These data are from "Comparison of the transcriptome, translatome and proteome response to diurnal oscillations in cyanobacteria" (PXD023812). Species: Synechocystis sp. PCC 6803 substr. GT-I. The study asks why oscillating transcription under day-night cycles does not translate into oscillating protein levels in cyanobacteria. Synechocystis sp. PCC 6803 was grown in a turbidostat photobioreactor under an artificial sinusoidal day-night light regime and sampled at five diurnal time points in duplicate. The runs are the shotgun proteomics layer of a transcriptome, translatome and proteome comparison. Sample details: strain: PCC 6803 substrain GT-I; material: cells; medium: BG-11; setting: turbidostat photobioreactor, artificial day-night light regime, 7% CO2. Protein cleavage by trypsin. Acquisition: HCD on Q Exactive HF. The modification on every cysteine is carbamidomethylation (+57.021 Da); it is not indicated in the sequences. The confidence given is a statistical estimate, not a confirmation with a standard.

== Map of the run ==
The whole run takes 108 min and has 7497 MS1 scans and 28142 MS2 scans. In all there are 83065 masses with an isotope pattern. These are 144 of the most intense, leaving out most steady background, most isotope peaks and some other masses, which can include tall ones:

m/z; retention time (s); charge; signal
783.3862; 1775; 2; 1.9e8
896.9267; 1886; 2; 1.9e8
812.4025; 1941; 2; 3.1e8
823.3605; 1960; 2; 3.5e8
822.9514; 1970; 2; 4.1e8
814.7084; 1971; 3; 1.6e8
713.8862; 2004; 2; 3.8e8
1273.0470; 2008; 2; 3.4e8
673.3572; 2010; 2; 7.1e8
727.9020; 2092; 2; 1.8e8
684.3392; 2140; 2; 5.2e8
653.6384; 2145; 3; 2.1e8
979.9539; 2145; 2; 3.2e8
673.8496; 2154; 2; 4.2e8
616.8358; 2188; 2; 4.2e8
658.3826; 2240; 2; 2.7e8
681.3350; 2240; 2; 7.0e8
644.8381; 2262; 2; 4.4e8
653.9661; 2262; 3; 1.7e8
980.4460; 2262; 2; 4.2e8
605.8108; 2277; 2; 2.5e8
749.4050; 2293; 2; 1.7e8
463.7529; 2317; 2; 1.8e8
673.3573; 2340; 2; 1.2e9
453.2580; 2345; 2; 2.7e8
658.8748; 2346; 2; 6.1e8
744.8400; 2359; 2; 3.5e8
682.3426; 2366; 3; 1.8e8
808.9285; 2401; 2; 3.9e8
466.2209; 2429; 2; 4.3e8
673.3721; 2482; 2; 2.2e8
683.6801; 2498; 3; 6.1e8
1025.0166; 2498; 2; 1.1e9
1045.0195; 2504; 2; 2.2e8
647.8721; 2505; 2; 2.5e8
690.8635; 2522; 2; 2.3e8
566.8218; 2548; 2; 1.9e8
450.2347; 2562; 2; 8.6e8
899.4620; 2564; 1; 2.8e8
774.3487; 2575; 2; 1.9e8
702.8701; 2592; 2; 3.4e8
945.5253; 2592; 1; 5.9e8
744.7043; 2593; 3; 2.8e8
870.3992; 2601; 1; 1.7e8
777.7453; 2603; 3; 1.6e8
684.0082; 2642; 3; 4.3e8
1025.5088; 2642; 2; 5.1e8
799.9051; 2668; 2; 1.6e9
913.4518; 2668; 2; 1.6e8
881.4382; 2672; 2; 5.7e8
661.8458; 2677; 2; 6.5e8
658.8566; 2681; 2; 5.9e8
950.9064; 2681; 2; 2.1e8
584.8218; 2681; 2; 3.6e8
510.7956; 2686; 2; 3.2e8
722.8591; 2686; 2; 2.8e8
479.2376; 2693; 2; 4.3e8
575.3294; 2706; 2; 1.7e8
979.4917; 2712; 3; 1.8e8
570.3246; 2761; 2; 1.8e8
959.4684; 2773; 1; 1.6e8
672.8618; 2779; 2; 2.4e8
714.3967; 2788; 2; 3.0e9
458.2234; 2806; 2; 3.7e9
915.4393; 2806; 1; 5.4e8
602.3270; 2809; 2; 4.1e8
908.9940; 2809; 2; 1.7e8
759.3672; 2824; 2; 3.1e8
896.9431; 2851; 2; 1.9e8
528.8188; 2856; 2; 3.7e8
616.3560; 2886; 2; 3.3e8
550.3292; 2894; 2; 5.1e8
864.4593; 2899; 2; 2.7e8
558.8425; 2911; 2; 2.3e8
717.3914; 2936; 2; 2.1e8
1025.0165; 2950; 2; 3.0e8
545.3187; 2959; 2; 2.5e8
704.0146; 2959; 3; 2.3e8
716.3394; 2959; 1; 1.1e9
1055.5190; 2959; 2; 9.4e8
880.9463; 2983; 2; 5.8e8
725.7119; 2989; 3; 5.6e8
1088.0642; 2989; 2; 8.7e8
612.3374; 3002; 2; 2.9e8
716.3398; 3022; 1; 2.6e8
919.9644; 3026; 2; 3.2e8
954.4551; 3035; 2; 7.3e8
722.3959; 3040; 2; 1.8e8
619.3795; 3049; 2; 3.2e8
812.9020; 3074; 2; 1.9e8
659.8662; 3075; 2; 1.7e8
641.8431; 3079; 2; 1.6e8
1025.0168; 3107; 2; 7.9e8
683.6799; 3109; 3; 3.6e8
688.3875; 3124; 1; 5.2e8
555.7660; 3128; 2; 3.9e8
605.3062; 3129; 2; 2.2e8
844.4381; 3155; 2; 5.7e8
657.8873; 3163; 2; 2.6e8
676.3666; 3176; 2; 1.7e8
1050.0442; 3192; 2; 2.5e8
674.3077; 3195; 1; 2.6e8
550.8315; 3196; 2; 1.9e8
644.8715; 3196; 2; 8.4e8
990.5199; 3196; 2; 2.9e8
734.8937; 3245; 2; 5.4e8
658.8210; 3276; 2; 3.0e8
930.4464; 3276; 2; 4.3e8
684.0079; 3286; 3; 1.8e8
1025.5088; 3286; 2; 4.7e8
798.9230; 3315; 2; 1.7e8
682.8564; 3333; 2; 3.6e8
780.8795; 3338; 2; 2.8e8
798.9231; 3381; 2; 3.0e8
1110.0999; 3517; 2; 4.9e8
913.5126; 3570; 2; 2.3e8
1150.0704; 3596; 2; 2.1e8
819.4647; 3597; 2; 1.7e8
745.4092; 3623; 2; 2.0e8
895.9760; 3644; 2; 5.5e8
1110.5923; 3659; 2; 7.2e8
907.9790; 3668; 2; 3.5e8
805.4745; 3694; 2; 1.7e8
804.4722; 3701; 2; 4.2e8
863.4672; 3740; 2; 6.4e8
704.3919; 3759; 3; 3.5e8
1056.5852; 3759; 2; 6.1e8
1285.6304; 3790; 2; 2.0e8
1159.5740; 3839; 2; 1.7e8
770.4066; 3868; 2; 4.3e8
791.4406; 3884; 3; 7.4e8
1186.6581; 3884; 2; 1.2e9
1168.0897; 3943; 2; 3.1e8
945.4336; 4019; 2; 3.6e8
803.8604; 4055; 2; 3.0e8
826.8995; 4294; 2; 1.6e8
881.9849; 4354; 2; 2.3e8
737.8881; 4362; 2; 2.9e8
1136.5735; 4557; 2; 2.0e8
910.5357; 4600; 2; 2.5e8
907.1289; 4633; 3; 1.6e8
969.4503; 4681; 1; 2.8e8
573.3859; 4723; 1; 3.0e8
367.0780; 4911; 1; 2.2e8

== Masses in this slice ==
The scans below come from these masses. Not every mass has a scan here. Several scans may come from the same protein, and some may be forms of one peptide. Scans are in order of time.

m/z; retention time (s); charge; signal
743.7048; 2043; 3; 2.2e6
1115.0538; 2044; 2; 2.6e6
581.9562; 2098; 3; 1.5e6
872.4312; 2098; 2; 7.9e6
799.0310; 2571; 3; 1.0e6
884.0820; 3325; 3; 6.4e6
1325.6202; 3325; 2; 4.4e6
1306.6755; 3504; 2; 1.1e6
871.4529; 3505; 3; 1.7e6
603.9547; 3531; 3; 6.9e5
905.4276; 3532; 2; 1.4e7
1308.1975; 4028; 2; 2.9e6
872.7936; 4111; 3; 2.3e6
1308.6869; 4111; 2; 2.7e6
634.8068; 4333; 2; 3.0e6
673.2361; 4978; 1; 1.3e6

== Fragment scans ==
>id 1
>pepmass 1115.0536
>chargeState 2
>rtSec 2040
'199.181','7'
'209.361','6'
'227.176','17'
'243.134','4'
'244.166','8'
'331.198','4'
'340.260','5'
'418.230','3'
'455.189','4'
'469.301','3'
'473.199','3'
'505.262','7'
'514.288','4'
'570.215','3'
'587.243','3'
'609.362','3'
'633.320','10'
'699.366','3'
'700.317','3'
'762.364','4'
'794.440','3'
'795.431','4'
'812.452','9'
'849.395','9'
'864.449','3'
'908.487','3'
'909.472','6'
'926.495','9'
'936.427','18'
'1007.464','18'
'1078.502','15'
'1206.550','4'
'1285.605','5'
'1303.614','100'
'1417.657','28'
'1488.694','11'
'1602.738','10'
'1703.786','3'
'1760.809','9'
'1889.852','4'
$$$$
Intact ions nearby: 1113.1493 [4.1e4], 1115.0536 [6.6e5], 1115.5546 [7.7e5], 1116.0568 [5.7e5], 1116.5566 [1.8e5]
Best hit: LLIEGTNANPQAASSEGASSSPK, probability 0.99
Source protein: Slr1702 protein (slr1702, P73200)
Labelled peaks: [(1303.614, "y14"), (1417.657, "y15"), (936.427, "y10"), (1007.464, "y11"), (227.176, "b2"), (1078.502, "y12"), (1488.694, "y16"), (1602.738, "y17"), (633.320, "y7"), (1760.809, "y19"), (812.452, "b8"), (926.495, "b9"), (849.395, "y9"), (244.166, "y2"), (199.181, "a2"), (505.262, "y5"), (909.472, "b9-NH3"), (340.260, "b3"), (1285.605, "y14-H2O"), (331.198, "y3"), (762.364, "y8"), (1206.550, "y13"), (795.431, "b8-NH3"), (1889.852, "y20"), (243.134, "int. IE"), (469.301, "b4"), (418.230, "y4"), (1703.786, "y18"), (609.362, "b6-H2O"), (794.440, "b8-H2O"), (908.487, "b9-H2O")]

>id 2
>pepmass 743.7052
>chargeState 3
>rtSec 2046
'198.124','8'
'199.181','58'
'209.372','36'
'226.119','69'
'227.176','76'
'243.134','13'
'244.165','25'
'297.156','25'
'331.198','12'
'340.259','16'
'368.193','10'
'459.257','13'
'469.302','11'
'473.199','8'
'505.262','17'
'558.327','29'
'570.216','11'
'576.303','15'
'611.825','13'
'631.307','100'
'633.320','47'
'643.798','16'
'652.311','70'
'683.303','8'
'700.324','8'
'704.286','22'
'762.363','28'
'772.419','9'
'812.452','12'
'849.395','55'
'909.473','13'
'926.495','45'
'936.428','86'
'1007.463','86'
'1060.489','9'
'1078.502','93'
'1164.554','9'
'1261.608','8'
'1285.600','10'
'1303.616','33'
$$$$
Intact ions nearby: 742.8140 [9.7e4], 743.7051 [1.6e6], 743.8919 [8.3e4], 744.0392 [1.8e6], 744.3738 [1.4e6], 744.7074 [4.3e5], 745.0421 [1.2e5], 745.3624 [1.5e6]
Same neutral mass as scan 1, in a different charge state and at about the same time. Shared peaks include that scan's y5, y7, y8, y9, y10, y11, y12 and y14.
Best hit: LLIEGTNANPQAASSEGASSSPK, probability 0.99
Source protein: Slr1702 protein (slr1702, P73200)
Labelled peaks: [(1078.502, "y12"), (1007.463, "y11"), (936.428, "y10"), (227.176, "b2"), (652.311, "y14++"), (226.119, "int. PQ"), (199.181, "a2"), (849.395, "y9"), (633.320, "y7"), (926.495, "b9"), (1303.616, "y14"), (762.363, "y8"), (297.156, "int. PQA"), (244.165, "y2"), (505.262, "y5"), (340.259, "b3"), (643.798, "y14-NH3++"), (576.303, "y6"), (243.134, "int. IE"), (909.473, "b9-NH3"), (331.198, "y3"), (812.452, "b8"), (469.302, "b4"), (368.193, "int. PQAA"), (1285.600, "y14-H2O"), (1060.489, "y12-H2O"), (700.324, "y15-H2O++"), (198.124, "int. PQ-CO")]

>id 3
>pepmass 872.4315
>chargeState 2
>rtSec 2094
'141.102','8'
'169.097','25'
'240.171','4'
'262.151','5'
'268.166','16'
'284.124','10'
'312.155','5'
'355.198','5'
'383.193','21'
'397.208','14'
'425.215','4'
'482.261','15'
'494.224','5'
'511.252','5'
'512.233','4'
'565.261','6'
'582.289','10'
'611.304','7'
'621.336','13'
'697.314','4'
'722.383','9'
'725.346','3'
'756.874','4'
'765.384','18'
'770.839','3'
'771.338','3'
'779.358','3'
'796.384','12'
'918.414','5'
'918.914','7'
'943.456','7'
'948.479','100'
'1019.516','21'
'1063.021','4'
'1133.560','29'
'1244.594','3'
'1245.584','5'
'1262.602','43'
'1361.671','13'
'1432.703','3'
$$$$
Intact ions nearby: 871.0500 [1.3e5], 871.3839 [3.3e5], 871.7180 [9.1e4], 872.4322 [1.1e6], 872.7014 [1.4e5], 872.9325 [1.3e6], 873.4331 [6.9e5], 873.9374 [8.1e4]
Best hit: VDPAVENAPETPVYSR, probability 0.99
Source protein: Probable peptidyl-prolyl cis-trans isomerase sll0227 (sll0227, P72704)
Labelled peaks: [(948.479, "y8"), (1262.602, "y11"), (1133.560, "y10"), (169.097, "int. PA"), (383.193, "b4"), (1019.516, "y9"), (765.384, "y14++"), (268.166, "int. PAV"), (482.261, "b5"), (397.208, "int. PAVE"), (621.336, "y5"), (1361.671, "y12"), (796.384, "b8"), (582.289, "int. PAVENA"), (284.124, "int. DPA"), (722.383, "y6"), (141.102, "int. PA-CO"), (611.304, "b6"), (262.151, "y2"), (511.252, "int. PAVEN"), (1245.584, "y11-NH3"), (355.198, "a4"), (312.155, "b3"), (425.215, "y3"), (756.874, "y14-NH3++"), (1432.703, "y13"), (1244.594, "y11-H2O"), (725.346, "b7"), (779.358, "b8-NH3")]

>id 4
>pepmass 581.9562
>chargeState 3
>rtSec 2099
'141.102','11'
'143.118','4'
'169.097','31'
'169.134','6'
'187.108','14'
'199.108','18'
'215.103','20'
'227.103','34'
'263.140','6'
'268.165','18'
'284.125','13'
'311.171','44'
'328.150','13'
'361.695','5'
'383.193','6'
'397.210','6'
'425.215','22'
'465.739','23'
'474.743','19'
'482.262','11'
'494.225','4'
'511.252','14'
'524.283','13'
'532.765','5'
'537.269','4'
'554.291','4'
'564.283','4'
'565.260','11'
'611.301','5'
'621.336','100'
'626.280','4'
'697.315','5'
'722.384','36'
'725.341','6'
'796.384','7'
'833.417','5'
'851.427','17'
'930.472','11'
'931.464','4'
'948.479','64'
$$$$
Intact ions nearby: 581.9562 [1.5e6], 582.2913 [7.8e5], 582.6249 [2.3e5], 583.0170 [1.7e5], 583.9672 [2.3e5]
Same neutral mass as scan 3, in a different charge state and at about the same time. Recurring here: scan 3's b5, b6, b7, b8, y3, y5, y6 and y8.
Best hit: VDPAVENAPETPVYSR, probability 0.99
Source protein: Probable peptidyl-prolyl cis-trans isomerase sll0227 (sll0227, P72704)
Labelled peaks: [(621.336, "y5"), (948.479, "y8"), (311.171, "y5++"), (722.384, "y6"), (227.103, "int. PE"), (169.097, "int. PA"), (465.739, "y8-H2O++"), (425.215, "y3"), (215.103, "b2"), (474.743, "y8++"), (268.165, "int. PAV"), (199.108, "int. TP"), (851.427, "y7"), (187.108, "a2"), (511.252, "int. PAVEN"), (328.150, "int. PET"), (524.283, "y4"), (284.125, "int. DPA"), (482.262, "b5"), (141.102, "int. PA-CO"), (930.472, "y8-H2O"), (796.384, "b8"), (725.341, "b7"), (383.193, "b4"), (397.210, "int. PAVE"), (263.140, "int. VY"), (833.417, "y7-H2O"), (611.301, "b6"), (361.695, "y6++")]

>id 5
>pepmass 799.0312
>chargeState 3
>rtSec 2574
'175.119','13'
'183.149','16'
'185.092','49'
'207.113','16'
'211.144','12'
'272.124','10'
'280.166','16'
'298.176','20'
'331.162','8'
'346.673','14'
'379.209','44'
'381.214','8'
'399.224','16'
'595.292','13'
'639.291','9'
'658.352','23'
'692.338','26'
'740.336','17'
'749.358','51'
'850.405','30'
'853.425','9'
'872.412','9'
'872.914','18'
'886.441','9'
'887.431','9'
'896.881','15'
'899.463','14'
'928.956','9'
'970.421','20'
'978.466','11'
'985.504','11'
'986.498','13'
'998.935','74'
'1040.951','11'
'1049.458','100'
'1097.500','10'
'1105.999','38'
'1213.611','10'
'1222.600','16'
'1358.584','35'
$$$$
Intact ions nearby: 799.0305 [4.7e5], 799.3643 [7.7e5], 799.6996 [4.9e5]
Best hit: SPLTGFYRN[+0.9840]GYCQTGPTDFGR, probability 0.95
Source protein: Slr1628 protein (slr1628, P74345)
Labelled peaks: [(1049.458, "y18++"), (998.935, "y17++"), (749.358, "y7"), (185.092, "b2"), (379.209, "y3"), (1105.999, "y19++"), (1358.584, "y12"), (850.405, "y8"), (692.338, "y6"), (298.176, "b3"), (970.421, "y16++"), (399.224, "b4"), (280.166, "b3-H2O"), (183.149, "int. PL-CO"), (896.881, "y15++"), (346.673, "y6++"), (175.119, "y1"), (211.144, "int. PL"), (1040.951, "y18-NH3++"), (978.466, "y9"), (381.214, "b4-H2O")]

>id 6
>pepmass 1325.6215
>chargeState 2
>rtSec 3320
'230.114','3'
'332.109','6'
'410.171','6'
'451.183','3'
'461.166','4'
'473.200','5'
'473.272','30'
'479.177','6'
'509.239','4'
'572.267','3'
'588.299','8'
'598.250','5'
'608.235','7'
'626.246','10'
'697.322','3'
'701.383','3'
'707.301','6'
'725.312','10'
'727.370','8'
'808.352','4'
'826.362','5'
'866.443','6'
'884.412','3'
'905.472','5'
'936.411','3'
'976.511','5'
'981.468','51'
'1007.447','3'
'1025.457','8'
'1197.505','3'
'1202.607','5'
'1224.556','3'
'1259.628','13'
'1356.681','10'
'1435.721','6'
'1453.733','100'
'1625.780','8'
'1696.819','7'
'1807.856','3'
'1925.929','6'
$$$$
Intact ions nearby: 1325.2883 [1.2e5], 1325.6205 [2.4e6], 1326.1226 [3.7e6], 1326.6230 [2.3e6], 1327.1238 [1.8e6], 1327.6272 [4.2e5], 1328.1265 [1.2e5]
Best hit: SEDFFVTQAGDPPGPEAGFIDPQTK, probability 0.99
Source protein: Putative thylakoid lumen peptidyl-prolyl cis-trans isomerase sll0408 (sll0408, Q55118)
Labelled peaks: [(1453.733, "y14"), (473.272, "y4"), (1259.628, "y12"), (626.246, "b5"), (1356.681, "y13"), (725.312, "b6"), (1625.780, "y16"), (588.299, "y5"), (1025.457, "b9"), (727.370, "y14++"), (608.235, "b5-H2O"), (1696.819, "y17"), (332.109, "b3"), (707.301, "b6-H2O"), (1925.929, "y19"), (1435.721, "y14-H2O"), (410.171, "int. DFF"), (479.177, "b4"), (826.362, "b7"), (976.511, "y9"), (1202.607, "y11"), (905.472, "y8"), (598.250, "a5"), (461.166, "b4-H2O"), (808.352, "b7-H2O"), (509.239, "int. DFFV"), (1197.505, "b11"), (936.411, "b8-H2O"), (701.383, "y6"), (1007.447, "b9-H2O"), (230.114, "int. TQ"), (451.183, "a4"), (1807.856, "y18-NH3"), (697.322, "a6")]

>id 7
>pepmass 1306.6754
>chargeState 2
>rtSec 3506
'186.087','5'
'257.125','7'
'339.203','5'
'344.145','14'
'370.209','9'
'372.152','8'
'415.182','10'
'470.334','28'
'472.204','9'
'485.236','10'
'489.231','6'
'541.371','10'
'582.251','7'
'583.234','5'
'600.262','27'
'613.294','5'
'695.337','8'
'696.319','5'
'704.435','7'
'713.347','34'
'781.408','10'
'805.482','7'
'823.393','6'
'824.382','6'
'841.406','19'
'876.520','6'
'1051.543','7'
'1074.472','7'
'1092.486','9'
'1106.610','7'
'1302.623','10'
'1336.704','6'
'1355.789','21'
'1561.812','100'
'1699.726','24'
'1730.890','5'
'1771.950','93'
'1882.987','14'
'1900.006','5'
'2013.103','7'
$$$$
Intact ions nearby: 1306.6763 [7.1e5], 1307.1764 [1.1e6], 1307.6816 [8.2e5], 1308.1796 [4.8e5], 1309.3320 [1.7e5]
Best hit: DLDAGQLQPIPQTETEATYAPLLK, probability 0.99
Source protein: Methionyl-tRNA formyltransferase (fmt, Q55163)
Labelled peaks: [(1561.812, "y14"), (1771.950, "y16"), (713.347, "b7"), (470.334, "y4"), (600.262, "b6"), (841.406, "b8"), (1882.987, "y17-NH3"), (344.145, "b3"), (781.408, "y14++"), (415.182, "b4"), (541.371, "y5"), (370.209, "int. QLQ"), (472.204, "b5"), (372.152, "int. DAGQ"), (695.337, "b7-H2O"), (805.482, "y7"), (1051.543, "b10"), (257.125, "int. AGQ"), (704.435, "y6"), (582.251, "b6-H2O"), (1106.610, "y10"), (2013.103, "y18"), (876.520, "y8"), (824.382, "b8-NH3"), (823.393, "b8-H2O"), (1336.704, "y12"), (339.203, "int. LQP"), (583.234, "b6-NH3"), (1900.006, "y17"), (696.319, "b7-NH3"), (186.087, "int. GQ")]

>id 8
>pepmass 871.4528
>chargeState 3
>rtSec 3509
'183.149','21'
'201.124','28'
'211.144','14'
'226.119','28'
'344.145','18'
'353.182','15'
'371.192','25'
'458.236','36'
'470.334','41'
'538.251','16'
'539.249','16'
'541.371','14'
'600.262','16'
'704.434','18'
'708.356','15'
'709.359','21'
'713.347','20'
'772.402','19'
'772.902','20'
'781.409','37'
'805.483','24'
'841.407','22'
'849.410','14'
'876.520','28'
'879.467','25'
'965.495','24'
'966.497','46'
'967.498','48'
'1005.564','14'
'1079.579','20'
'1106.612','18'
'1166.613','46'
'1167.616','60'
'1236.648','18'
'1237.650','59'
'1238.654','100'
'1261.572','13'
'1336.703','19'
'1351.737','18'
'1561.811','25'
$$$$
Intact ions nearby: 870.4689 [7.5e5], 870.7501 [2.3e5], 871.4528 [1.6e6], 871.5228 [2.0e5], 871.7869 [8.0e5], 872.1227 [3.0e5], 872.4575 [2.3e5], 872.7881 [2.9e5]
The same neutral mass as scan 7, at another charge and at about the same time. Shared peaks include scan 7's y5, y6, y7, y8, y10, y12, y14 and y14++.
Best hit: DLDAGQLQPIPQTETEATYAPLLK, probability 0.99
Source protein: Methionyl-tRNA formyltransferase (fmt, Q55163)
Labelled peaks: [(470.334, "y4"), (781.409, "y14++"), (201.124, "a2"), (876.520, "y8"), (1561.811, "y14"), (805.483, "y7"), (841.407, "b8"), (713.347, "b7"), (772.902, "y14-NH3++"), (1336.703, "y12"), (772.402, "y14-H2O++"), (344.145, "b3"), (704.434, "y6"), (1106.612, "y10"), (600.262, "b6"), (1005.564, "y9"), (541.371, "y5")]

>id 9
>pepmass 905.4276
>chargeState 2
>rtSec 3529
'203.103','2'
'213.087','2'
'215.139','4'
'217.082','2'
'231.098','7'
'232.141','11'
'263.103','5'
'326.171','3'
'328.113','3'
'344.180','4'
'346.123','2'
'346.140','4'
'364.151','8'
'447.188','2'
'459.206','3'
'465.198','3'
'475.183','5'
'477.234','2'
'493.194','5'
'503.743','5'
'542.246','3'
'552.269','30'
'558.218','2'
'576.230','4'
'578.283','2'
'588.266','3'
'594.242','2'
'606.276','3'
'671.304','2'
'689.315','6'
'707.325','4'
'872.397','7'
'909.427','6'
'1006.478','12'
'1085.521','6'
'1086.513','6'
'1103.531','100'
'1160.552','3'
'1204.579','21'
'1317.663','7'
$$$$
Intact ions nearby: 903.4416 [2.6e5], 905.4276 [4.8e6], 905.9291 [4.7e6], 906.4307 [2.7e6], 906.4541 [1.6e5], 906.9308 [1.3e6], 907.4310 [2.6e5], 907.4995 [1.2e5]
Best hit: FDTELTPPGFNLMDGR, probability 0.99
Source protein: Putative thylakoid lumen peptidyl-prolyl cis-trans isomerase sll0408 (sll0408, Q55118)
Labelled peaks: [(1103.531, "y10"), (552.269, "y10++"), (1204.579, "y11"), (1006.478, "y9"), (232.141, "y2"), (364.151, "b3"), (231.098, "int. TE"), (1317.663, "y12"), (1086.513, "y10-NH3"), (689.315, "b6-H2O"), (1085.521, "y10-H2O"), (909.427, "y8"), (263.103, "b2"), (475.183, "b4-H2O"), (493.194, "b4"), (503.743, "y9++"), (344.180, "int. TEL"), (707.325, "b6"), (215.139, "int. LT"), (346.140, "b3-H2O"), (328.113, "int. DTE-H2O"), (326.171, "int. TEL-H2O"), (606.276, "b5"), (588.266, "b5-H2O"), (459.206, "int. DTEL"), (465.198, "a4"), (578.283, "a5"), (346.123, "int. DTE"), (217.082, "int. DT"), (213.087, "int. TE-H2O"), (203.103, "int. TE-CO")]

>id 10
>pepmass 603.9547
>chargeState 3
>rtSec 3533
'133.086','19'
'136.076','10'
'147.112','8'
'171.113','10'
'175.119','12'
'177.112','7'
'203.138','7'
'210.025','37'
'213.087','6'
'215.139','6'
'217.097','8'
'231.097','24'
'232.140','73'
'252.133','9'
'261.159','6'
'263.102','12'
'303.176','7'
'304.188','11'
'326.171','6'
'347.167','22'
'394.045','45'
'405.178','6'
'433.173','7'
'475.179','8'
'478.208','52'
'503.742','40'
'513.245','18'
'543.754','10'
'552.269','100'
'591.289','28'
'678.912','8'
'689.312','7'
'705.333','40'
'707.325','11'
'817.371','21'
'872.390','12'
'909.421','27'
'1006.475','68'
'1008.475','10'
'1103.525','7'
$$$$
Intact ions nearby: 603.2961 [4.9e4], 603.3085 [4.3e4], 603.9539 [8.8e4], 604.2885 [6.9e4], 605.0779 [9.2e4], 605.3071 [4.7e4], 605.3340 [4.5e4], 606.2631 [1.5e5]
Same neutral mass as scan 9, in a different charge state and at about the same time. Shared peaks include scan 9's b2, b6, y2, y8, y9, y9++, y10 and y10++.
Best hit: FDTELTPPGFNLMDGR, probability 0.99
Source protein: Putative thylakoid lumen peptidyl-prolyl cis-trans isomerase sll0408 (sll0408, Q55118)
Labelled peaks: [(552.269, "y10++"), (232.140, "y2"), (1006.475, "y9"), (478.208, "y4"), (705.333, "y6"), (503.742, "y9++"), (591.289, "y5"), (909.421, "y8"), (231.097, "y4-NH3++"), (347.167, "y3"), (513.245, "int. PPGFN"), (263.102, "b2"), (175.119, "y1"), (707.325, "b6"), (543.754, "y10-NH3++"), (252.133, "int. PPG"), (475.179, "b4-H2O"), (1103.525, "y10"), (689.312, "b6-H2O"), (215.139, "int. LT")]

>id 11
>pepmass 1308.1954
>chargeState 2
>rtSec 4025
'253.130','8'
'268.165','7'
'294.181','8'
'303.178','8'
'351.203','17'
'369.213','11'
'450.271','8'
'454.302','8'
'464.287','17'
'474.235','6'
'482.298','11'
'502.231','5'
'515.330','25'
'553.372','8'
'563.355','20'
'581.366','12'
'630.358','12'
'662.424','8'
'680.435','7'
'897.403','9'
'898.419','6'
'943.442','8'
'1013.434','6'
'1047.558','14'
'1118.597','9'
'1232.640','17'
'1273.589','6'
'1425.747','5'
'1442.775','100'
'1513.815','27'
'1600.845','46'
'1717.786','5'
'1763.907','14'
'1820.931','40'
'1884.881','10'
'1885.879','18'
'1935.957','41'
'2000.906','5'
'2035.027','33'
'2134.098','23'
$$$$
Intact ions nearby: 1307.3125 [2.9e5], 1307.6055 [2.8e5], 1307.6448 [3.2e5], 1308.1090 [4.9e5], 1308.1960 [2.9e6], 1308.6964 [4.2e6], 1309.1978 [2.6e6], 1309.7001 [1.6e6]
Best hit: GPLTIVVDGYSAPINAGNFVDLVQR, probability 0.99
Source protein: Putative thylakoid lumen peptidyl-prolyl cis-trans isomerase sll0408 (sll0408, Q55118)
Labelled peaks: [(1442.775, "y13"), (1600.845, "y15"), (1935.957, "y18"), (1820.931, "y17"), (2035.027, "y19"), (1513.815, "y14"), (515.330, "y4"), (2134.098, "y20"), (563.355, "b6-H2O"), (464.287, "b5-H2O"), (351.203, "b4-H2O"), (1232.640, "y11"), (1763.907, "y16"), (1047.558, "y9"), (630.358, "y5"), (581.366, "b6"), (369.213, "b4"), (482.298, "b5"), (1118.597, "y10"), (303.178, "y2"), (454.302, "a5"), (662.424, "b7-H2O"), (553.372, "a6"), (680.435, "b7"), (268.165, "b3"), (1425.747, "y13-NH3")]

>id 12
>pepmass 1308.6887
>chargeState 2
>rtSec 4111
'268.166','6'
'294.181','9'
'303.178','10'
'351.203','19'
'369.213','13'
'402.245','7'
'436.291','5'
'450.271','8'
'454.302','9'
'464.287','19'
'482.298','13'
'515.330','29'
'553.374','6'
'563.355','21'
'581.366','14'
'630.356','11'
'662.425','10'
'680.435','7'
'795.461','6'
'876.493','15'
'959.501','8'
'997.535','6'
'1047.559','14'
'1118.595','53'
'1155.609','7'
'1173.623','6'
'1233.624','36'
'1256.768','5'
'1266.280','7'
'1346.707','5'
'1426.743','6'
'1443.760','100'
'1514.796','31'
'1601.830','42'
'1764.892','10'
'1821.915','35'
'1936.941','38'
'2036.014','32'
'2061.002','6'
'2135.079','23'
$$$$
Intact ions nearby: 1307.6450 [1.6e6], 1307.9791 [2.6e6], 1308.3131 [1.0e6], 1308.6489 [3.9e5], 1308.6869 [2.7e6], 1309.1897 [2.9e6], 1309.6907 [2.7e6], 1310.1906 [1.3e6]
Against scan 11, this peptide measures about 0.99 Da heavier. Shared peaks include scan 11's b5, b6, b7, y2, y4, y5, y9 and y10. Shifted by that mass: scan 11's y11 to 1233.624, y13 to 1443.760, y14 to 1514.796, y15 to 1601.830, y16 to 1764.892.
Best hit: GPLTIVVDGYSAPIN[+0.9840]AGNFVDLVQR, probability 0.99
Source protein: Putative thylakoid lumen peptidyl-prolyl cis-trans isomerase sll0408 (sll0408, Q55118)
Labelled peaks: [(1443.760, "y13"), (1118.595, "y10"), (1601.830, "y15"), (1936.941, "y18"), (1233.624, "y11"), (1821.915, "y17"), (2036.014, "y19"), (1514.796, "y14"), (515.330, "y4"), (2135.079, "y20"), (563.355, "b6-H2O"), (351.203, "b4-H2O"), (464.287, "b5-H2O"), (876.493, "y7"), (1047.559, "y9"), (581.366, "b6"), (369.213, "b4"), (482.298, "b5"), (630.356, "y5"), (1764.892, "y16"), (662.425, "b7-H2O"), (303.178, "y2"), (454.302, "a5"), (1155.609, "b12-H2O"), (402.245, "y3"), (680.435, "b7"), (268.166, "b3"), (1173.623, "b12"), (795.461, "b8"), (1426.743, "y13-NH3"), (997.535, "b10-H2O"), (553.374, "a6"), (1346.707, "y12")]

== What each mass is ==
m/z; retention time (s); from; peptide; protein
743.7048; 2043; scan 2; LLIEGTNANPQAASSEGASSSPK; Slr1702 protein (P73200)
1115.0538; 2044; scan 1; LLIEGTNANPQAASSEGASSSPK; Slr1702 protein (P73200)
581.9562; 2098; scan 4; VDPAVENAPETPVYSR; sll0227
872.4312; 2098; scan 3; VDPAVENAPETPVYSR; sll0227
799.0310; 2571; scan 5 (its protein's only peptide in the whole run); SPLTGFYRN[+0.9840]GYCQTGPTDFGR; Slr1628 protein (P74345) (rests on one peptide)
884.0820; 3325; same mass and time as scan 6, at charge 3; SEDFFVTQAGDPPGPEAGFIDPQTK; sll0408
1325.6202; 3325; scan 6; SEDFFVTQAGDPPGPEAGFIDPQTK; sll0408
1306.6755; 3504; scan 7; DLDAGQLQPIPQTETEATYAPLLK; fmt
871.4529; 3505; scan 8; DLDAGQLQPIPQTETEATYAPLLK; fmt
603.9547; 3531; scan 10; FDTELTPPGFNLMDGR; sll0408
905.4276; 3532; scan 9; FDTELTPPGFNLMDGR; sll0408
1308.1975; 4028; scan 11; GPLTIVVDGYSAPINAGNFVDLVQR; sll0408
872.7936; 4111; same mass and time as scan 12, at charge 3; GPLTIVVDGYSAPIN[+0.9840]AGNFVDLVQR; sll0408
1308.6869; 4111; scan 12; GPLTIVVDGYSAPIN[+0.9840]AGNFVDLVQR; sll0408
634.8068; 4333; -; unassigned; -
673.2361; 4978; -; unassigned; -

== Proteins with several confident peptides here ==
- Scans 6, 9, 10, 11 and 12: 3 peptides of Putative thylakoid lumen peptidyl-prolyl cis-trans isomerase sll0408 (sll0408, Q55118). These scans cover residues 201-225, 236-260 and 324-339 of its 379 residues.